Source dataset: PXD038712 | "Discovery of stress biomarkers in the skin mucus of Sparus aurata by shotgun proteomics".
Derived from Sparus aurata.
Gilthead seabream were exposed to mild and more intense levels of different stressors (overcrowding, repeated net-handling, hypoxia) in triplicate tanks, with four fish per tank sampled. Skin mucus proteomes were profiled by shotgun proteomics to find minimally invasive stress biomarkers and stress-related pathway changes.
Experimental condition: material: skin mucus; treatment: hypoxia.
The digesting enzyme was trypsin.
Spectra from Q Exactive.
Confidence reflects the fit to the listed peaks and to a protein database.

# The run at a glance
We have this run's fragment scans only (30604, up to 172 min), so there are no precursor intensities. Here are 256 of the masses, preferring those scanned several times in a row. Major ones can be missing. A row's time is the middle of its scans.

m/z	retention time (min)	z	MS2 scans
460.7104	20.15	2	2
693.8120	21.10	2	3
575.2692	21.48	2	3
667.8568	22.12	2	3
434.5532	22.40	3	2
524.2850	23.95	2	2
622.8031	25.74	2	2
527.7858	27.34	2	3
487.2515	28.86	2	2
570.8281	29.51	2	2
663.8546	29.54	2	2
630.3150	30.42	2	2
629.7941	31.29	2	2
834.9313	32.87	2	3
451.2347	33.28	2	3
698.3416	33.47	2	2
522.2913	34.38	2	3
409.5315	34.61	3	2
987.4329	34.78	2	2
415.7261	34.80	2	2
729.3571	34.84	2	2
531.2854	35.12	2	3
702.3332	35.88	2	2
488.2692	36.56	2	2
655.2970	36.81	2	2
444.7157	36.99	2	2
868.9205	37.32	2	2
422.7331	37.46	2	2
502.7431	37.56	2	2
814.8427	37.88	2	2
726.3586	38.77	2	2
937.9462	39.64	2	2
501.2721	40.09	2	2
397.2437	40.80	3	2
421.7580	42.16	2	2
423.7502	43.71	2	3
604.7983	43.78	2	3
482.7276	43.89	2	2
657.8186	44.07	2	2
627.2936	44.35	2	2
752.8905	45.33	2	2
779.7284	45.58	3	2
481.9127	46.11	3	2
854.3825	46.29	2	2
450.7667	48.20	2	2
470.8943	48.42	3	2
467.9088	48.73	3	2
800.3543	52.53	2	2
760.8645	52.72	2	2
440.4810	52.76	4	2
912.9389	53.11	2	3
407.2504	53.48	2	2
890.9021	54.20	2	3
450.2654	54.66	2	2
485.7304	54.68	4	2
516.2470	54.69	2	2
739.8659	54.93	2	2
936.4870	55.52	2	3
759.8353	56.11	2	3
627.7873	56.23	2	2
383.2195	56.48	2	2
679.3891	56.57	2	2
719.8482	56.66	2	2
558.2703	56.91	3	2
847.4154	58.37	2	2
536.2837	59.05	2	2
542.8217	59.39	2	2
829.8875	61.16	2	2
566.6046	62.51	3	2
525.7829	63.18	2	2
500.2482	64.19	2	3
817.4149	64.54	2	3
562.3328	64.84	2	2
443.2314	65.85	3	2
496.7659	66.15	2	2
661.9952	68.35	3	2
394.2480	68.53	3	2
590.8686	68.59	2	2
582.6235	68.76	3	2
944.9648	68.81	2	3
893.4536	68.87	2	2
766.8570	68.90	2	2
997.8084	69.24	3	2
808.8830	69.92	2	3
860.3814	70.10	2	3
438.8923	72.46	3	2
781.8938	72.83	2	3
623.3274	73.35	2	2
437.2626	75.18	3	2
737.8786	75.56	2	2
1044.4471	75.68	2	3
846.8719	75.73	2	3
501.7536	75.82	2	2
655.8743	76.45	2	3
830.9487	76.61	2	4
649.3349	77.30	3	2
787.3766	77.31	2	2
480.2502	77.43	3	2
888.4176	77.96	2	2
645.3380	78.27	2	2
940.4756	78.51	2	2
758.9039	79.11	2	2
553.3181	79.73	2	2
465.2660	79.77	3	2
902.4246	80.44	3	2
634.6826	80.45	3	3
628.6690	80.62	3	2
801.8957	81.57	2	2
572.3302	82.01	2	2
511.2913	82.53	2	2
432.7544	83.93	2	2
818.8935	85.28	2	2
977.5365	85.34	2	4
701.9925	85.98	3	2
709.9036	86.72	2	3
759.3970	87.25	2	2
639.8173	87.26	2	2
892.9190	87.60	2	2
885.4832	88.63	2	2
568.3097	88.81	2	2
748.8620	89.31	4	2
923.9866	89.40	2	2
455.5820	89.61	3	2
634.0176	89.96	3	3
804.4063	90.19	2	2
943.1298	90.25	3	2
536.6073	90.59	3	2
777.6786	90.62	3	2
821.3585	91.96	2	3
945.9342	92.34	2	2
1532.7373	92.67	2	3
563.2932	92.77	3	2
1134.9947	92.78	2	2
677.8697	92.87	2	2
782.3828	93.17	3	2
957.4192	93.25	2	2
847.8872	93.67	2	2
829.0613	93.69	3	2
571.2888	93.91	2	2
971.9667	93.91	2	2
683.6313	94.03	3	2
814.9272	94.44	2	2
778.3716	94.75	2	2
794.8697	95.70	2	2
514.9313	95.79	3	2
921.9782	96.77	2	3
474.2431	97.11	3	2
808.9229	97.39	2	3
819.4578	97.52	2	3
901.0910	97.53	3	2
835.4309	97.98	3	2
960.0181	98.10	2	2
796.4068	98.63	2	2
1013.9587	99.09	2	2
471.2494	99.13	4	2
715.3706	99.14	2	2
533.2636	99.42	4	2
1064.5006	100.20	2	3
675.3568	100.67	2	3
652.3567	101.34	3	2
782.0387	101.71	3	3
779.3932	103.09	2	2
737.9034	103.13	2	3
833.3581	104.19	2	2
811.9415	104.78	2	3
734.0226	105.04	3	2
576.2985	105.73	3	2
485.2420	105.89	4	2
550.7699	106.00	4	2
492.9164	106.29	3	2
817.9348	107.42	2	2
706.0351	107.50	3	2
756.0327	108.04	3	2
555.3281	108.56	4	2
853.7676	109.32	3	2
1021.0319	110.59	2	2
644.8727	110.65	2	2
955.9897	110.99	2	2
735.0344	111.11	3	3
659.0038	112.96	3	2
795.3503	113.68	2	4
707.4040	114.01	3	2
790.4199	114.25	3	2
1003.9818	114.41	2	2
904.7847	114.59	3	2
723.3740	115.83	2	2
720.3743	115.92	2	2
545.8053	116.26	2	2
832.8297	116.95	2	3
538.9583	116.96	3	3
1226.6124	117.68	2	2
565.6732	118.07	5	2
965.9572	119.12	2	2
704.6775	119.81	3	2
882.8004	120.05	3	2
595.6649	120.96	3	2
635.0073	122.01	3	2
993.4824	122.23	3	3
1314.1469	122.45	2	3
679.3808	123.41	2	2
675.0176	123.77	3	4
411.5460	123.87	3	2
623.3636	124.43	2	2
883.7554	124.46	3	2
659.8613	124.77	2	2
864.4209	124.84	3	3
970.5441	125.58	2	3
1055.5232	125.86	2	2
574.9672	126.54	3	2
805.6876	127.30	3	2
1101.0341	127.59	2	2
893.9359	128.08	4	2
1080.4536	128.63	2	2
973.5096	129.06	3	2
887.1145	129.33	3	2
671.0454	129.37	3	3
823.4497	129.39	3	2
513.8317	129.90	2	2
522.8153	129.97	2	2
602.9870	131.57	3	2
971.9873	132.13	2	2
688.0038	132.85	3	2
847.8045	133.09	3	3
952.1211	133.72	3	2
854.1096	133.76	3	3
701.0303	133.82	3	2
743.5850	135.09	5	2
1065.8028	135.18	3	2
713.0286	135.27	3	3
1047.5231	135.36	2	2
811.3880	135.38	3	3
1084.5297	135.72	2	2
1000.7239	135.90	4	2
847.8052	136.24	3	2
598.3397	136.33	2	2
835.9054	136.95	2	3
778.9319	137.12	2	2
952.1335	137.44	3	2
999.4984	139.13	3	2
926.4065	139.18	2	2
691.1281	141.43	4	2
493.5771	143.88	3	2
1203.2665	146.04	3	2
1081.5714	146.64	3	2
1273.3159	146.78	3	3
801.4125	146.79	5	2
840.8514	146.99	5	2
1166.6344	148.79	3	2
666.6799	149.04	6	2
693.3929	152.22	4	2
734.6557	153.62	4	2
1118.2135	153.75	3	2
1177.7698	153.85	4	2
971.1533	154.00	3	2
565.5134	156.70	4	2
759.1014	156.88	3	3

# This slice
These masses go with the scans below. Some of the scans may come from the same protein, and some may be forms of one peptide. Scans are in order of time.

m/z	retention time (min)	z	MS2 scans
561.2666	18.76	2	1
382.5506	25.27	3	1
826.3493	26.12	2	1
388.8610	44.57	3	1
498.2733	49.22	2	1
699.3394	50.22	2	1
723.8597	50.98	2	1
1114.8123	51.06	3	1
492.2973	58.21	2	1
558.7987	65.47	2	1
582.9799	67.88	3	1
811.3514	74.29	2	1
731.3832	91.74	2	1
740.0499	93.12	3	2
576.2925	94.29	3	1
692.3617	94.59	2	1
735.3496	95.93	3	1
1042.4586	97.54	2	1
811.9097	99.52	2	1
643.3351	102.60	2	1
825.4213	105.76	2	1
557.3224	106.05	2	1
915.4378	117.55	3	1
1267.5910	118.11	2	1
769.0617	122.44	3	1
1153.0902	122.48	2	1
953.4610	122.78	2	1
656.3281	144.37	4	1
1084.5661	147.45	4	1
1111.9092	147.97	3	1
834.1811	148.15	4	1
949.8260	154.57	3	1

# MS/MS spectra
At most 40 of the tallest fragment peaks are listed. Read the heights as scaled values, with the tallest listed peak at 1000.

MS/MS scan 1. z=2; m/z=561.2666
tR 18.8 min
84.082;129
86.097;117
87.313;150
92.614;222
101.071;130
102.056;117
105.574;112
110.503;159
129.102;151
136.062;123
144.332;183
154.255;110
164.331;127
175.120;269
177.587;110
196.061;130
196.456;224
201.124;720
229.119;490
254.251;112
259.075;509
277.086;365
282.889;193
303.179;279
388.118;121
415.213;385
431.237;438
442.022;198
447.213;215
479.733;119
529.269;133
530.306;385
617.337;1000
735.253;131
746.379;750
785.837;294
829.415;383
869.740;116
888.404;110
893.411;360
Annotation:
175.120	y1
303.179	y2
431.237	y3
530.306	y4
617.337	y5
746.379	y6
893.411	y7
447.213	y7^2
229.119	b2
829.415	y7-CH4SO
415.213	y7-CH4SO^2
201.124	a2
529.269	prec-CH4SO^2
259.075	int. EM[Oxidation]-H2O
277.086	int. EM[Oxidation]
101.071	Imm-Q
102.056	Imm-E
Candidate: VEM[Oxidation]ESVQQR - firm
From: Uveal autoantigen with coiled-coil domains and ankyrin repeats (UACA, A0A671TN14)

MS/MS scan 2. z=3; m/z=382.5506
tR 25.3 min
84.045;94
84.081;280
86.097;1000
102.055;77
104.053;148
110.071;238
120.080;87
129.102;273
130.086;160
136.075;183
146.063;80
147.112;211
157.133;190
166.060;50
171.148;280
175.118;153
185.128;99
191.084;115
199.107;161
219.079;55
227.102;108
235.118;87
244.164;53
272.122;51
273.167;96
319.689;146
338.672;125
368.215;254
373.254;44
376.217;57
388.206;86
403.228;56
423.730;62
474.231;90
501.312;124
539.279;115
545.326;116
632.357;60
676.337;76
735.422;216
Annotation:
175.118	y1
373.254	y3
501.312	y4
319.689	y5^2
735.422	y6
368.215	y6^2
185.128	b2
423.730	y7-H2O^2
157.133	a2
199.107	int. PE-CO
227.102	int. PE
235.118	int. PH
84.045	Imm-E-H2O
86.097	Imm-L/I
102.055	Imm-E
110.071	Imm-H
Candidate: IAPEPHQVVR - firm
From: Programmed cell death 2 (PDCD2, A0A671U1L4)

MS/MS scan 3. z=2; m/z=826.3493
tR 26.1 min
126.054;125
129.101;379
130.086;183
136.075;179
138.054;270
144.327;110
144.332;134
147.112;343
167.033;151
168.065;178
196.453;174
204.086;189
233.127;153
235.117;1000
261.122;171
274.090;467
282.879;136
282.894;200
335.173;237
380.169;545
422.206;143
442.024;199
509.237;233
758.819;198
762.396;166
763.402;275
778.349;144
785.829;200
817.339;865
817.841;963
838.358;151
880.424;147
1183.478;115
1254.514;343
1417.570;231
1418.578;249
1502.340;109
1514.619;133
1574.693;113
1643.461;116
Annotation:
147.112	y1
335.173	y3
422.206	y4
509.237	y5
838.358	y8
1183.478	y11
1254.514	y12
1417.570	y13
1514.619	y14
235.117	b2
129.101	y1-H2O
130.086	y1-NH3
261.122	y2-NH3
380.169	b3-H2O
817.339	prec-H2O^2
817.841	prec-NH3^2
136.075	Imm-Y
1418.578	y13 isotope
Candidate: HPYATEDAEESSGMK - firm
From: Grainyhead-like transcription factor 1 (GRHL1, A0A671YQB3)

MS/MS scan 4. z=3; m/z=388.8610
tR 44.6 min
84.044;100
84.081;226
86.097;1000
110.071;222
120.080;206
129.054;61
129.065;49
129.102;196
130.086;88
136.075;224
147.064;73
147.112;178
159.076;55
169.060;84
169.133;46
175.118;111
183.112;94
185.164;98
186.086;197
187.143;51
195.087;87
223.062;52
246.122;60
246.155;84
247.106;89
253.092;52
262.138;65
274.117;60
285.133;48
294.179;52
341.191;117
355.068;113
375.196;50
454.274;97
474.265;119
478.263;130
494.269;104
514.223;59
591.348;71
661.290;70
Annotation:
147.112	y1
262.138	y2
514.223	y4
661.290	y5
129.102	y1-H2O
130.086	y1-NH3
274.117	b2-H2O
253.092	int. HD
285.133	int. FH
84.044	Imm-Q-NH3
84.081	Imm-K-NH3
86.097	Imm-L/I
110.071	Imm-H
120.080	Imm-F
136.075	Imm-Y
Candidate: QYIVFHDDK - firm
From: Acylamino-acid-releasing enzyme (apeh, A0A671UZN5)

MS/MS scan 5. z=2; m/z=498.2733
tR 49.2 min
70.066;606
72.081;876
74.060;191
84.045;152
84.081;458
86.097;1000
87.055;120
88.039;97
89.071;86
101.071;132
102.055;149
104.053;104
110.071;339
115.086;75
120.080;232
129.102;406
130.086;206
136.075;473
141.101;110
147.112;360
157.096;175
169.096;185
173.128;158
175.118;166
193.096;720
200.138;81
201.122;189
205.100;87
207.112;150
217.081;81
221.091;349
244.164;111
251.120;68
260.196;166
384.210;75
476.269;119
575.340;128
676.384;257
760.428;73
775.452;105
Annotation:
147.112	y1
260.196	y2
476.269	y4
575.340	y5
676.384	y6
775.452	y7
221.091	b2
129.102	y1-H2O
130.086	y1-NH3
193.096	a2
173.128	int. VT-CO
201.122	int. VT
217.081	int. SE
72.081	Imm-V
74.060	Imm-T
84.045	Imm-E-H2O
84.081	Imm-K-NH3
86.097	Imm-L/I
102.055	Imm-E
136.075	Imm-Y
Candidate: GYVTVSEIK - firm
From: Vacuolar-sorting protein SNF8 (SNF8, A0A671WU69)

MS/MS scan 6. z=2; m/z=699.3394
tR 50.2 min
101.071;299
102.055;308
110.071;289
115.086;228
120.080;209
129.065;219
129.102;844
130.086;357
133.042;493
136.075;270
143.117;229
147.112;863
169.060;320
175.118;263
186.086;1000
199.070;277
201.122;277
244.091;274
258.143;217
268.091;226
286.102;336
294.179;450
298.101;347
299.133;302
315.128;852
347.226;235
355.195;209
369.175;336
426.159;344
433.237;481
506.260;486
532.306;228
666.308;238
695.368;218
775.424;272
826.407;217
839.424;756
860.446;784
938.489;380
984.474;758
Annotation:
147.112	y1
433.237	y4
532.306	y5
695.368	y6
826.407	y7
984.474	y9
186.086	b2
315.128	b3
129.102	y1-H2O
130.086	y1-NH3
258.143	y2-NH3
169.060	b2-NH3
298.101	b3-NH3
101.071	Imm-Q
102.055	Imm-E
136.075	Imm-Y
Candidate: ANEVSAMYVSAQK - firm
From: Uveal autoantigen with coiled-coil domains and ankyrin repeats (UACA, A0A671TN14)

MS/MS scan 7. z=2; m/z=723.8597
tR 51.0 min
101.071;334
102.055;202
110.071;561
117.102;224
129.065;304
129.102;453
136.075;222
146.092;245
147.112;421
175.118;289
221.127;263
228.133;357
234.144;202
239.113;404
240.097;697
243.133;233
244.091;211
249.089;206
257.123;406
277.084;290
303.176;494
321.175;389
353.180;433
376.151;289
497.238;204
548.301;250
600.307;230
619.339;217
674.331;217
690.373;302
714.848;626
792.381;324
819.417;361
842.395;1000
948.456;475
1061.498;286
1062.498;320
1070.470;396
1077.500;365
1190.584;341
Annotation:
147.112	y1
234.144	y2
321.175	y3
548.301	y5
619.339	y6
690.373	y7
819.417	y8
948.456	y9
1077.500	y10
1190.584	y11
257.123	b2
129.102	y1-H2O
239.113	b2-H2O
240.097	b2-NH3
353.180	b3-NH3
101.071	a1
714.848	prec-H2O^2
228.133	int. NL
243.133	int. LE
102.055	Imm-E
Candidate: QQLEEEAANLSSK - firm
From: Uveal autoantigen with coiled-coil domains and ankyrin repeats (UACA, A0A671TN14)

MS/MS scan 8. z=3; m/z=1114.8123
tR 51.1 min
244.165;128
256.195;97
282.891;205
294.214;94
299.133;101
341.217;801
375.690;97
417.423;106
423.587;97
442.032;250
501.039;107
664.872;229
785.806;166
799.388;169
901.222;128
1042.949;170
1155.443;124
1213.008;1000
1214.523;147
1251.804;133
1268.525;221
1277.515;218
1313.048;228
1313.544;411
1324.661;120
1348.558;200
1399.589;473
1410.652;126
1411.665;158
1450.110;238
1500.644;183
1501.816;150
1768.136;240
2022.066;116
Annotation:
244.165	y2
341.217	y3
799.388	y7
1410.652	y12
1213.008	y20^2
1277.515	y21^2
1313.048	y22^2
1348.558	y23^2
1268.525	y21-H2O^2
299.133	int. NSP
1313.544	y22^2 isotope
1411.665	y12 isotope
Candidate: SAANTTTAAEPEDQWDEDNRPEDEQNSPPK - good
From: PDS5 cohesin associated factor B (PDS5B, A0A671XSJ4)

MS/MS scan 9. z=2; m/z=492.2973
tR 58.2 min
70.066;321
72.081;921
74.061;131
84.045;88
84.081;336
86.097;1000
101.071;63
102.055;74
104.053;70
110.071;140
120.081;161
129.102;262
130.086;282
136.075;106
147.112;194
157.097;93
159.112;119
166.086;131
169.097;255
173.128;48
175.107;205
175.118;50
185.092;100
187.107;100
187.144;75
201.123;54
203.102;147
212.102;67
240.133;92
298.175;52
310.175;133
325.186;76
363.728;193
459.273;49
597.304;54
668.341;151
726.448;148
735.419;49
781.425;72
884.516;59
Annotation:
147.112	y1
726.448	y7
363.728	y7^2
884.516	y9
187.107	b2
129.102	y1-H2O
130.086	y1-NH3
201.123	y2-NH3
169.097	b2-H2O
240.133	b3-H2O
159.112	a2
212.102	int. PN
325.186	int. PNL
70.066	Imm-P
72.081	Imm-V
84.081	Imm-K-NH3
86.097	Imm-L/I
Candidate: VSAPNLLAAK - good
From: Ribosome quality control complex subunit NEMF (NEMF, A0A671V5B2)

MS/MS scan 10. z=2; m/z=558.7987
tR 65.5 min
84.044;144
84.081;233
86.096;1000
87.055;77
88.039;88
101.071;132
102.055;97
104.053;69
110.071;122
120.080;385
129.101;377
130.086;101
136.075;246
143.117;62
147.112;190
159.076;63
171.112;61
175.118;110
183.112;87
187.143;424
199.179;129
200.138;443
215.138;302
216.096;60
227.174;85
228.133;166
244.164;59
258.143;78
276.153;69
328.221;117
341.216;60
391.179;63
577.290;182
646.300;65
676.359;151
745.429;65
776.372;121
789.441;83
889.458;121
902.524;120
Annotation:
147.112	y1
276.153	y2
391.179	y3
776.372	y7
889.458	y8
228.133	b2
341.216	b3
129.101	y1-H2O
130.086	y1-NH3
258.143	y2-H2O
87.055	a1
200.138	a2
328.221	int. LLT
84.044	Imm-E-H2O
84.081	Imm-K-NH3
86.096	Imm-L/I
88.039	Imm-D
102.055	Imm-E
Candidate: NLLTNAVDEK - firm
From: Uveal autoantigen with coiled-coil domains and ankyrin repeats (UACA, A0A671TN14)

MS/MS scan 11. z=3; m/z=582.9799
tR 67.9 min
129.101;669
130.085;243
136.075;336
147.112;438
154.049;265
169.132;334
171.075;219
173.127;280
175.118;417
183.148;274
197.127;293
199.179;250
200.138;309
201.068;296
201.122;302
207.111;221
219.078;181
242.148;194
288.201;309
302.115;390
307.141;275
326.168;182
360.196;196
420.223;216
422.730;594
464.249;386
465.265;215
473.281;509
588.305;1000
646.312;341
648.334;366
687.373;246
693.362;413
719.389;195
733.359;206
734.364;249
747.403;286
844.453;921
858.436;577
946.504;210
Annotation:
175.118	y1
360.196	y3
473.281	y4
588.305	y5
687.373	y6
858.436	y8
693.362	b6
946.504	b9
199.179	a2
Candidate: LLQHNSPVGNVDLQGR - firm
From: Uveal autoantigen with coiled-coil domains and ankyrin repeats (UACA, A0A671TN14)

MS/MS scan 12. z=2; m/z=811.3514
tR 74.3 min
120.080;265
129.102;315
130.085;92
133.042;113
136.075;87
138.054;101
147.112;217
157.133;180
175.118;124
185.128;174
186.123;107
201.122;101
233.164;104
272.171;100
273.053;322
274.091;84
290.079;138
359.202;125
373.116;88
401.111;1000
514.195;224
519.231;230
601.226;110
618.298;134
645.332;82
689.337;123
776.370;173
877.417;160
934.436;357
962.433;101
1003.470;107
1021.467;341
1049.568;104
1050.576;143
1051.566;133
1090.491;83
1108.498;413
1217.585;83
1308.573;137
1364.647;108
Annotation:
175.118	y1
272.171	y2
359.202	y3
519.231	y4
618.298	y5
689.337	y6
776.370	y7
877.417	y8
934.436	y9
1021.467	y10
1108.498	y11
273.053	b2
401.111	b3
514.195	b4
601.226	b5
1090.491	y11-H2O
373.116	a3
201.122	int. LS
133.042	Imm-C(cam)
Candidate: C[Pyro-carbamidomethyl]EQLSSGTSAVC[Carbamidomethyl]SPR - fair
From: Acylamino-acid-releasing enzyme (apeh, A0A671UZN5), if the peptide is right

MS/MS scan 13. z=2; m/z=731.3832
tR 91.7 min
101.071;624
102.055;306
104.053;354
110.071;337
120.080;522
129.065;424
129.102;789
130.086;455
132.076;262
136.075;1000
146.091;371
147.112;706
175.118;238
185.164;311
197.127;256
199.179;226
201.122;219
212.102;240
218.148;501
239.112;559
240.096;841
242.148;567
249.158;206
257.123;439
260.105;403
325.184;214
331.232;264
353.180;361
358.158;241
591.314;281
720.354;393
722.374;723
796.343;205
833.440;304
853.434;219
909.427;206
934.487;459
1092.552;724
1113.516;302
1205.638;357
Annotation:
147.112	y1
218.148	y2
331.232	y3
591.314	y5
720.354	y6
833.440	y7
934.487	y8
1092.552	y10
1205.638	y11
257.123	b2
129.102	y1-H2O
130.086	y1-NH3
201.122	y2-NH3
239.112	b2-H2O
240.096	b2-NH3
353.180	b3-NH3
853.434	b8-H2O
1113.516	b10-H2O
101.071	a1
722.374	prec-H2O^2
242.148	int. QL
102.055	Imm-E
104.053	Imm-M
Candidate: QQLGTTIEMEIAK - firm
From: Tropomodulin 2 (TMOD3, A0A671XXZ7)

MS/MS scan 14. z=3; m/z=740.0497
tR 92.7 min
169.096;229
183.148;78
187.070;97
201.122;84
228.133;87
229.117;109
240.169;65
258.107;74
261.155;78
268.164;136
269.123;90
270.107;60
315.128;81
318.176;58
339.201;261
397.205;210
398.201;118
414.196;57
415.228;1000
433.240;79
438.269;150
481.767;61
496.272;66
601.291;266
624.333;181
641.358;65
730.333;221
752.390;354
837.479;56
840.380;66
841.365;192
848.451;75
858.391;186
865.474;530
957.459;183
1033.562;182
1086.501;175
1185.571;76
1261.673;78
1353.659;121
Annotation:
261.155	y2
318.176	y3
415.228	y4
601.291	y6
730.333	y7
858.391	y8
957.459	y9
1086.501	y10
1185.571	y11
1353.659	y13
339.201	b3
438.269	b4
624.333	b6
752.390	b7
865.474	b8
1033.562	b10
1261.673	b12
398.201	y4-NH3
840.380	y8-H2O
841.365	y8-NH3
848.451	b8-NH3
183.148	a2
837.479	a8
169.096	int. PA
187.070	int. GE
201.122	int. VE-CO
228.133	int. QV
229.117	int. VE
258.107	int. EQ
268.164	int. PAV
269.123	int. PGN
315.128	int. GEQ
397.205	int. PAVE
414.196	int. QVGE
496.272	int. PAVEV
Candidate: PIQVGEQLPAVEVQEGEPGNK - firm
From: Peroxiredoxin-5 (PRDX5, G0T336)

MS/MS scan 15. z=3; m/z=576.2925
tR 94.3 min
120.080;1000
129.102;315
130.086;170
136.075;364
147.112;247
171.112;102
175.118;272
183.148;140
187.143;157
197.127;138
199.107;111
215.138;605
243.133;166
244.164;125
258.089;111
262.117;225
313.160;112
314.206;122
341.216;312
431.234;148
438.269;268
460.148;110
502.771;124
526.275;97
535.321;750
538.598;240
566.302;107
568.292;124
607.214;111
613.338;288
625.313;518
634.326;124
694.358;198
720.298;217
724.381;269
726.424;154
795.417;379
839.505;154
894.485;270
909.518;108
Annotation:
175.118	y1
431.234	y4
568.292	y5
625.313	y6
313.160	y6^2
724.381	y7
795.417	y8
894.485	y9
538.598	y15^3
720.298	b6
183.148	a2
460.148	int. PC[Carbamidomethyl]SD
607.214	int. PC[Carbamidomethyl]SDF
120.080	Imm-F
Candidate: LPC[Carbamidomethyl]SDFIVAVGHNAAR - firm
From: Proteasome assembly chaperone 1 (psmg1, A0A671TTW9)
Further peaks fit a co-eluting peptide: ELFNIPPPPK, charge 2, m/z 576.33; its peaks: y1 147.112, b2 243.133, y2 244.164, y3 341.216, y4 438.269, y5 535.321, y8 909.518

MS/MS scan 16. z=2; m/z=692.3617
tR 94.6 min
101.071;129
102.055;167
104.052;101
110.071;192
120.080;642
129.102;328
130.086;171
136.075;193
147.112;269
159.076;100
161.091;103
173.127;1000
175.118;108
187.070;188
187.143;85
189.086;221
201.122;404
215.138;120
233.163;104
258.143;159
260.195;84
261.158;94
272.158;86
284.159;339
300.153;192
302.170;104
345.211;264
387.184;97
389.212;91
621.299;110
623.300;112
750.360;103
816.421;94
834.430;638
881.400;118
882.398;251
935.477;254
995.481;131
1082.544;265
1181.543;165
Annotation:
147.112	y1
345.211	y3
834.430	y8
935.477	y9
1082.544	y10
189.086	b2
302.170	b3
129.102	y1-H2O
130.086	y1-NH3
816.421	y8-H2O
284.159	b3-H2O
161.091	a2
159.076	int. GT
173.127	int. SI-CO
201.122	int. SI
233.163	int. IF-CO
261.158	int. IF
300.153	int. TPT
120.080	Imm-F
Candidate: TSIFTPSFGTPTK - firm
From: Ras association domain family member 6 (rassf6, A0A671VXJ3)

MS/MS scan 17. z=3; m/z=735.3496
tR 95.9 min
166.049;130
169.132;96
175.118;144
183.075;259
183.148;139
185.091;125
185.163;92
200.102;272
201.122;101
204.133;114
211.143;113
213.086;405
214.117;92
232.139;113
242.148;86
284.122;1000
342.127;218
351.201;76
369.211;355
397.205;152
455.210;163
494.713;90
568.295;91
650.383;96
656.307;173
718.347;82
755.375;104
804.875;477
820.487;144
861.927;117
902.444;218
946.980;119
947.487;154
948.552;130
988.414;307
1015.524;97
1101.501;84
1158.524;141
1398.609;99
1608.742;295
Annotation:
204.133	y2
718.347	y6
1398.609	y12
1608.742	y14
804.875	y14^2
200.102	b2
183.075	b2-NH3
284.122	int. PDA
369.211	int. PLGT
397.205	int. PDAI
Candidate: AQPDAIPLGTYTEEHFTEGK - good
From: Arachidonate 12-lipoxygenase (alox12, A0A671XH60)

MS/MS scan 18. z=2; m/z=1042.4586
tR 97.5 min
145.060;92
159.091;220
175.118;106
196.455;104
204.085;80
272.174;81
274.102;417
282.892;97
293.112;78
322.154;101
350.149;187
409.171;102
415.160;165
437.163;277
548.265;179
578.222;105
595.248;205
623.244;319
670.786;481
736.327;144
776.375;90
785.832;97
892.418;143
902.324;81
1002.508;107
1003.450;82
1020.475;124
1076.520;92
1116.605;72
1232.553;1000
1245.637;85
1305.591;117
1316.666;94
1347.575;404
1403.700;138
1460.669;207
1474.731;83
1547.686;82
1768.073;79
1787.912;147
Annotation: no assignments
Candidate: no confident match

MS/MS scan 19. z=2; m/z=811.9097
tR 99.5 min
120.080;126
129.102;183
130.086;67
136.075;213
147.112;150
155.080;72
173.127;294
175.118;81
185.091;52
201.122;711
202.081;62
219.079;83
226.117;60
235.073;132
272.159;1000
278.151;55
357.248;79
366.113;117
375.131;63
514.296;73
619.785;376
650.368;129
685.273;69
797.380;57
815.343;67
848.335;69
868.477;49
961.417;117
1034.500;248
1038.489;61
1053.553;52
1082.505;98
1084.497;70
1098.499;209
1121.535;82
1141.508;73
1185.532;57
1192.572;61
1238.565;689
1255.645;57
Annotation:
147.112	y1
278.151	y2
797.380	y6
1084.497	y9
1141.508	y10
1238.565	y11
619.785	y11^2
201.122	b2
272.159	b3
129.102	y1-H2O
130.086	y1-NH3
173.127	a2
155.080	int. PG
136.075	Imm-Y
Candidate: SLALPGSAENEYIMK - firm
From: Exportin-2 (CSE1L, A0A671U0K0)
Further peaks fit a co-eluting peptide: M[Oxidation]SMASPSVGSM[Oxidation]FMAR, charge 2, m/z 811.34; its peaks: y1 175.118, b2 235.073, b3 366.113, y7 815.343, y10 1098.499, y11 1185.532

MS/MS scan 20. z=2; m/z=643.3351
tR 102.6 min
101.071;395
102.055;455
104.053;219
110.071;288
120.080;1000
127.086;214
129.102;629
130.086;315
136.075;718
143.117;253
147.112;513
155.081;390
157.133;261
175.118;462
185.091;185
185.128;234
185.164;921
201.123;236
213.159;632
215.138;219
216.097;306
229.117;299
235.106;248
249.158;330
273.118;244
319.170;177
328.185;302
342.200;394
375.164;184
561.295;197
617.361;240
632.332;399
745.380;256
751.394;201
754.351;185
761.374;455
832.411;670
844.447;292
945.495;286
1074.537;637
Annotation:
147.112	y1
754.351	y6
185.128	b2
129.102	y1-H2O
130.086	y1-NH3
201.123	y2-NH3
157.133	a2
101.071	Imm-Q
104.053	Imm-M
120.080	Imm-F
136.075	Imm-Y
Candidate: LAFSLYQNMAK - good
From: Serpin H1 (SERPINH1, A0A671W7V7)
Further peaks fit a co-eluting peptide: LVELAEALESGR, charge 2, m/z 643.85; its peaks: y1 175.118, b2 213.159, y3 319.170, b3 342.200, y5 561.295, y6 632.332, y7 761.374, y8 832.411, y9 945.495, y10 1074.537

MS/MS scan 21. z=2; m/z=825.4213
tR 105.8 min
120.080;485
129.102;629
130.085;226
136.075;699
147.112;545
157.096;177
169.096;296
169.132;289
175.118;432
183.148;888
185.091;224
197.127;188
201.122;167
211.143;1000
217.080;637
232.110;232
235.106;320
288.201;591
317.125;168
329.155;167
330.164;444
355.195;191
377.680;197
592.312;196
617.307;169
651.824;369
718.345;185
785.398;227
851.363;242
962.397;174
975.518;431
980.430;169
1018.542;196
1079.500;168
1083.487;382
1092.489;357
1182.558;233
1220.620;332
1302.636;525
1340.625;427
Annotation:
175.118	y1
288.201	y2
1083.487	y9
1182.558	y10
1340.625	y12
211.143	b2
183.148	a2
355.195	int. PVSA
136.075	Imm-Y
Candidate: LPVSAVDDSYSLDIR - good
From: UDP-glucose ceramide glucosyltransferase-like 1 (UGGT2, A0A671W0D9)

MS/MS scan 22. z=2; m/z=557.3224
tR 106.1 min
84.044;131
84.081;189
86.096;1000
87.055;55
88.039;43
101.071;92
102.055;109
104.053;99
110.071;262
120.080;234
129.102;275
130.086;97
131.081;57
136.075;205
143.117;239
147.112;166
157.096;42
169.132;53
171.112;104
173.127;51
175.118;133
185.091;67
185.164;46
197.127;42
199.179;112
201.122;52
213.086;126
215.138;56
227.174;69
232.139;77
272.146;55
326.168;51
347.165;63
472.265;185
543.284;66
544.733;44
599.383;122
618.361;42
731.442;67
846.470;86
Annotation:
147.112	y1
618.361	y5
731.442	y6
846.470	y7
472.265	y8^2
171.112	b2
129.102	y1-H2O
130.086	y1-NH3
143.117	a2
169.132	int. VP-CO
185.091	int. PD-CO
197.127	int. VP
213.086	int. PD
326.168	int. PDL
84.044	Imm-Q-NH3
84.081	Imm-K-NH3
86.096	Imm-L/I
88.039	Imm-D
101.071	Imm-Q
104.053	Imm-M
Candidate: AVPDLVQIMK - firm
From: AP-1 complex subunit gamma (AP1G2, A0A671XF01)

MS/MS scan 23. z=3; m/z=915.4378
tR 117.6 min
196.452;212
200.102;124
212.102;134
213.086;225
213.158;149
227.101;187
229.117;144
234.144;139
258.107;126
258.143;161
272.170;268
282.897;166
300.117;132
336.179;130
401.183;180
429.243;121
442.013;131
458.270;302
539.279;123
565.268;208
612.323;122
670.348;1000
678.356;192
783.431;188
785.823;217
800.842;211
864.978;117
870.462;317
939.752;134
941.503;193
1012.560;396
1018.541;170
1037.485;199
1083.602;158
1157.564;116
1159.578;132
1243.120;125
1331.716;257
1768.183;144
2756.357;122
Annotation:
272.170	y2
458.270	y4
670.348	y6
783.431	y7
870.462	y8
941.503	y9
1157.564	y11
212.102	b3
565.268	b7
678.356	b8
1037.485	b11
300.117	int. PDS
539.279	int. PQALE
Candidate: GGPGPQALEETMQTSTSEASLPDSVPR selected as M+2 - good
From: RNA polymerase II subunit A C-terminal domain phosphatase (CTDP1, A0A671TIJ7)

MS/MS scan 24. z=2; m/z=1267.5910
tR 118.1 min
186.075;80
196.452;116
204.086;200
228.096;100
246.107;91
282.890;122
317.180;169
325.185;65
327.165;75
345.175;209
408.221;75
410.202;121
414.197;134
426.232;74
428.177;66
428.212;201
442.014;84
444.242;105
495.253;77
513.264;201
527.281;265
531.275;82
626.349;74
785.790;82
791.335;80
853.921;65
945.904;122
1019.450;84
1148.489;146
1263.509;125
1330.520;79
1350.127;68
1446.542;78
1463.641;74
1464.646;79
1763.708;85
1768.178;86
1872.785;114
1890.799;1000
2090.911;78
Annotation:
791.335	y7
1019.450	y9
1148.489	y10
1263.509	y11
1463.641	y13
1890.799	y17
945.904	y17^2
2090.911	y19
246.107	b3
345.175	b4
444.242	b5
531.275	b6
1872.785	y17-H2O
228.096	b3-H2O
327.165	b4-H2O
426.232	b5-H2O
513.264	b6-H2O
626.349	b7-H2O
317.180	a4
428.177	int. PSNE
1464.646	y13 isotope
Candidate: STGVVSIPSNESLDELDDDDLGEK - good
From: PRKC, apoptosis, WT1, regulator (PAWR, A0A671XCL4)

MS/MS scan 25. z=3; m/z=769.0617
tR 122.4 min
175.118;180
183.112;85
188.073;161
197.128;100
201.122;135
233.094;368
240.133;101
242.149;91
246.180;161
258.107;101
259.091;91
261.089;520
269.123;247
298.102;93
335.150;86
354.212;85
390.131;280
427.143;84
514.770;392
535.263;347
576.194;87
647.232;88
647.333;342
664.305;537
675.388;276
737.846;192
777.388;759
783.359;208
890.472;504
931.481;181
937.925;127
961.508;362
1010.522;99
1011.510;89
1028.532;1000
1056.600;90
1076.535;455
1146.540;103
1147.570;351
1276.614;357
Annotation:
246.180	y2
647.333	y6
931.481	y9
1028.532	y10
514.770	y10^2
1010.522	y10-H2O
1011.510	y10-NH3
240.133	b3-H2O
1146.540	b12-H2O
269.123	int. PGN
Candidate: GSLGYGQDSVLSLPGNIGTQDVK - tentative
From: Acylamino-acid-releasing enzyme (apeh, A0A671UZN5), if the peptide is right

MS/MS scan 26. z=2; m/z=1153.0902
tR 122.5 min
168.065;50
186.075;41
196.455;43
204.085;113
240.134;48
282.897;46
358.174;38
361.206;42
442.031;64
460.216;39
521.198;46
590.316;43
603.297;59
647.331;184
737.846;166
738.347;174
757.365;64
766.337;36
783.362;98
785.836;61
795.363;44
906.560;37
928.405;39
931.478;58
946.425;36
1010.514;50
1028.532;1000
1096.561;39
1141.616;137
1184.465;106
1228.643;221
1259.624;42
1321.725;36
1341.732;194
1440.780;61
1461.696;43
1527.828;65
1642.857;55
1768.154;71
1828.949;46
Annotation:
361.206	y3
590.316	y5
647.331	y6
931.478	y9
1028.532	y10
1141.616	y11
1228.643	y12
1341.732	y13
1527.828	y15
1642.857	y16
1010.514	y10-H2O
240.134	b3-H2O
460.216	b5-H2O
946.425	b10-H2O
1259.624	b13-H2O
Candidate: GSLGYGQDSVLSLPGNIGTQDVK - firm
From: Acylamino-acid-releasing enzyme (apeh, A0A671UZN5)

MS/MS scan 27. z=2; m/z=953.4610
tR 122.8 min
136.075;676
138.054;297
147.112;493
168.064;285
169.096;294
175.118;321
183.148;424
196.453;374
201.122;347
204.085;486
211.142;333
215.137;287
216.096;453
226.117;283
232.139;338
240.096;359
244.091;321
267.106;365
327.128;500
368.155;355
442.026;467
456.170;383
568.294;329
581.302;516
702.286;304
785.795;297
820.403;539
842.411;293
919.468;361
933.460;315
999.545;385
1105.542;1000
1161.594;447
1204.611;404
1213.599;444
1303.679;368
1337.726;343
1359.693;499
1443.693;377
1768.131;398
Annotation:
147.112	y1
820.403	y7
919.468	y8
1105.542	y9
1204.611	y10
1303.679	y11
702.286	b6
327.128	b3-H2O
456.170	b4-H2O
Candidate: ESQEEVVWVTLEDSQK - good
From: Acylamino-acid-releasing enzyme (apeh, A0A671UZN5)

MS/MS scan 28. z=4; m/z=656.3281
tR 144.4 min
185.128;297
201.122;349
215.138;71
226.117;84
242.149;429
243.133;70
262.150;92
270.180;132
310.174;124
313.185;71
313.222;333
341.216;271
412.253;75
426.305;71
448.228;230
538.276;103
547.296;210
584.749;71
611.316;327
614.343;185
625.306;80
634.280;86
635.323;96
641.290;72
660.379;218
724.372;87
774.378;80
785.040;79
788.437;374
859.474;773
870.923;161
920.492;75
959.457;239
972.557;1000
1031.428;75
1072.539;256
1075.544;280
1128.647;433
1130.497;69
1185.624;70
Annotation:
310.174	y2
611.316	y5
774.378	y6
959.457	y8
1072.539	y9
1185.624	y10
785.040	y22^3
270.180	b3
Candidate: VAVSGGSHGGFLAC[Carbamidomethyl]HLIGQYPGFYK - good
From: Acylamino-acid-releasing enzyme (apeh, A0A671UZN5)

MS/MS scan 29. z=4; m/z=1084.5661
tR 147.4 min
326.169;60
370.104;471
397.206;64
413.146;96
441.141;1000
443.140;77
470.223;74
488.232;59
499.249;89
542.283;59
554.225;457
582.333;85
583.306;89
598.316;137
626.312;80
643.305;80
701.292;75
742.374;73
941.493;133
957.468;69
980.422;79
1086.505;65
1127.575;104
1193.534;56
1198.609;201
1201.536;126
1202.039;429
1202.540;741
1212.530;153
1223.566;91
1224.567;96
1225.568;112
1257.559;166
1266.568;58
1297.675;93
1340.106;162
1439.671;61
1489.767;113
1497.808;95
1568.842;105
Annotation:
542.283	y4
941.493	y8
1127.575	y9
1198.609	y10
1297.675	y11
1489.767	y27^2
499.249	b5
598.316	b6
Candidate: AAVEQVPVEAYTVPLSQAEILQEGSDVTLVAWGTQIHVMR - tentative
From: 2-oxoisovalerate dehydrogenase subunit beta, mitochondrial (BCKDHB, A0A671WER6), if the peptide is right

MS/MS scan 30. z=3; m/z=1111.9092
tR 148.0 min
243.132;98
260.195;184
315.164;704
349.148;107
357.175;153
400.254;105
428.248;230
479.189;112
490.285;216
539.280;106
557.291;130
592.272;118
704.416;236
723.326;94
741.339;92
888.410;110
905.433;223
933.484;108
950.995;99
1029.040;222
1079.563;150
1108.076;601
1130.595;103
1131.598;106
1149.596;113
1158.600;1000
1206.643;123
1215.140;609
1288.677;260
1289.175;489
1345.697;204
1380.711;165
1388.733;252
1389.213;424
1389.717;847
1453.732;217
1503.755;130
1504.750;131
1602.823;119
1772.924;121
Annotation:
260.195	y2
490.285	y4
704.416	y6
933.484	y8
1388.733	y12
1503.755	y13
1602.823	y14
1772.924	y16
950.995	y17^2
1029.040	y19^2
1079.563	y20^2
1108.076	y21^2
1158.600	y22^2
1215.140	y23^2
1288.677	y24^2
1345.697	y25^2
1389.213	y26^2
1453.732	y27^2
315.164	b3
428.248	b4
557.291	b5
905.433	b8
1149.596	y22-H2O^2
539.280	b5-H2O
741.339	b7-NH3
888.410	b8-NH3
400.254	a4
243.132	int. LE
349.148	int. SNF
357.175	int. NLE
1289.175	y24^2 isotope
1389.717	y26^2 isotope
1504.750	y13 isotope
Candidate: SLNLESNFITGTGVQAVVDALRDNDTLTEIK - firm
From: Tropomodulin 2 (TMOD3, A0A671XXZ7)

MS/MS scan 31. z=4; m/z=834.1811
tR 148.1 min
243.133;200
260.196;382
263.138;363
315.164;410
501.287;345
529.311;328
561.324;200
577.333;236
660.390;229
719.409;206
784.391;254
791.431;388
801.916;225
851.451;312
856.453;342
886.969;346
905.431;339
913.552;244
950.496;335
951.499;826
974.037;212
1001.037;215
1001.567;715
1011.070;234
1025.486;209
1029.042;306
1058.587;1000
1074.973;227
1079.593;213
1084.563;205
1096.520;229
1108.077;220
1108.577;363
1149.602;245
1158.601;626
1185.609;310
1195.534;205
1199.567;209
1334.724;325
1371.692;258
Same neutral mass as scan 30, at another charge and at about the same time. Shared peaks include that scan's b3, b8, y2, y19^2, y21^2 and y22^2.
Annotation:
260.196	y2
801.916	y14^2
851.451	y15^2
886.969	y16^2
1029.042	y19^2
1108.077	y21^2
1158.601	y22^2
315.164	b3
905.431	b8
1149.602	y22-H2O^2
1108.577	y21^2 isotope
Candidate: SLNLESNFITGTGVQAVVDALRDNDTLTEIK - good
From: Tropomodulin 2 (TMOD3, A0A671XXZ7)

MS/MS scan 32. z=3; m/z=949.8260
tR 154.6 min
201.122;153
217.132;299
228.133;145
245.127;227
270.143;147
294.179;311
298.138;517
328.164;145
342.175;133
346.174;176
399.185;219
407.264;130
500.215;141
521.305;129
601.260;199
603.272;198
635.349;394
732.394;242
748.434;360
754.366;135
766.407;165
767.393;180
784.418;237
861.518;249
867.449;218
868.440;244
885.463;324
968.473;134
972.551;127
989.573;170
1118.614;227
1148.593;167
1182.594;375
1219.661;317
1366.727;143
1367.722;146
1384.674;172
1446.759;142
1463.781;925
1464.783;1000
Annotation:
294.179	y2
407.264	y3
521.305	y4
635.349	y5
748.434	y6
861.518	y7
989.573	y8
1118.614	y9
1219.661	y10
1366.727	y11
1463.781	y12
732.394	y12^2
784.418	b8
885.463	b9
1182.594	b12
1384.674	b14
972.551	y8-NH3
1446.759	y12-NH3
766.407	b8-H2O
767.393	b8-NH3
867.449	b9-H2O
868.440	b9-NH3
217.132	int. PF-CO
228.133	int. LN
245.127	int. PF
270.143	int. TPA
298.138	int. PAE
328.164	int. PFT-H2O
342.175	int. LNN
346.174	int. PFT
399.185	int. TPAE
500.215	int. PAEMA
603.272	int. PFTEQ
1367.722	y11 isotope
1464.783	y12 isotope
Candidate: GPSNTTLITPAEMAPFTEQLLNNLFK - firm
From: Exportin-2 (CSE1L, A0A671U0K0)

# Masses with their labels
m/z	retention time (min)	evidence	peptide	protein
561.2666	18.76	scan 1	VEM[Oxidation]ESVQQR	UACA
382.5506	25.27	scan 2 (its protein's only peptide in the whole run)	IAPEPHQVVR	PDCD2 (rests on one peptide)
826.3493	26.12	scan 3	HPYATEDAEESSGMK	GRHL1
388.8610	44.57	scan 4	QYIVFHDDK	apeh
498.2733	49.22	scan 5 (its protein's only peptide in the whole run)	GYVTVSEIK	SNF8 (rests on one peptide)
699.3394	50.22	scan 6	ANEVSAMYVSAQK	UACA
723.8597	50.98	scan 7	QQLEEEAANLSSK	UACA
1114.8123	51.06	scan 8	SAANTTTAAEPEDQWDEDNRPEDEQNSPPK	PDS5B
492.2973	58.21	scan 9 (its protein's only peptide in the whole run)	VSAPNLLAAK	NEMF (rests on one peptide)
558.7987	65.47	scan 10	NLLTNAVDEK	UACA
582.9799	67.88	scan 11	LLQHNSPVGNVDLQGR	UACA
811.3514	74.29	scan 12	C[Pyro-carbamidomethyl]EQLSSGTSAVC[Carbamidomethyl]SPR (uncertain)	apeh, if the peptide is right
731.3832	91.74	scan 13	QQLGTTIEMEIAK	TMOD3
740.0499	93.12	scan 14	PIQVGEQLPAVEVQEGEPGNK	PRDX5
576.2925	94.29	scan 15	LPC[Carbamidomethyl]SDFIVAVGHNAAR	psmg1
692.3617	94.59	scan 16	TSIFTPSFGTPTK	rassf6
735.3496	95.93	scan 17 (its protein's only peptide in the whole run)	AQPDAIPLGTYTEEHFTEGK	alox12 (rests on one peptide)
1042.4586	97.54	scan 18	no label	-
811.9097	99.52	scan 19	SLALPGSAENEYIMK	CSE1L
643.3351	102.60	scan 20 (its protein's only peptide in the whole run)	LAFSLYQNMAK	SERPINH1 (rests on one peptide)
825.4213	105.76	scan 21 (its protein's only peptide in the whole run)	LPVSAVDDSYSLDIR	UGGT2 (rests on one peptide)
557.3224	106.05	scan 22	AVPDLVQIMK	AP1G2
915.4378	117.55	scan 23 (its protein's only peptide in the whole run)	GGPGPQALEETMQTSTSEASLPDSVPR selected as M+2	CTDP1 (rests on one peptide)
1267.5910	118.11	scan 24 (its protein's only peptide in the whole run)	STGVVSIPSNESLDELDDDDLGEK	PAWR (rests on one peptide)
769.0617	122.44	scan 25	GSLGYGQDSVLSLPGNIGTQDVK (uncertain)	apeh, if the peptide is right
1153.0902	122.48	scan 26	GSLGYGQDSVLSLPGNIGTQDVK	apeh
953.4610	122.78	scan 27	ESQEEVVWVTLEDSQK	apeh
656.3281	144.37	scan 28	VAVSGGSHGGFLAC[Carbamidomethyl]HLIGQYPGFYK	apeh
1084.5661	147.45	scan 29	AAVEQVPVEAYTVPLSQAEILQEGSDVTLVAWGTQIHVMR (uncertain)	BCKDHB, if the peptide is right
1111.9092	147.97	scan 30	SLNLESNFITGTGVQAVVDALRDNDTLTEIK	TMOD3
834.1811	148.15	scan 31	SLNLESNFITGTGVQAVVDALRDNDTLTEIK	TMOD3
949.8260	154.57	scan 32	GPSNTTLITPAEMAPFTEQLLNNLFK	CSE1L

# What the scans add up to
- Scans 1, 6, 7, 10 and 11: 5 peptides of Uveal autoantigen with coiled-coil domains and ankyrin repeats (UACA, A0A671TN14). These scans cover residues 135-150, 634-643, 936-948, 1025-1033 and 1224-1236 of its 1409 residues.
- Scans 4, 26, 27 and 28: 4 peptides of Acylamino-acid-releasing enzyme (apeh, A0A671UZN5). These scans cover residues 87-95, 462-477, 559-581 and 601-625 of its 752 residues. Scans 12 and 25 may belong here too.
- Scans 13, 30 and 31: 2 peptides of Tropomodulin 2 (TMOD3, A0A671XXZ7). These scans cover residues 254-284 and 290-302 of its 439 residues.
- Scans 19 and 32: 2 peptides of Exportin-2 (CSE1L, A0A671U0K0). These scans cover residues 552-592 of its 989 residues.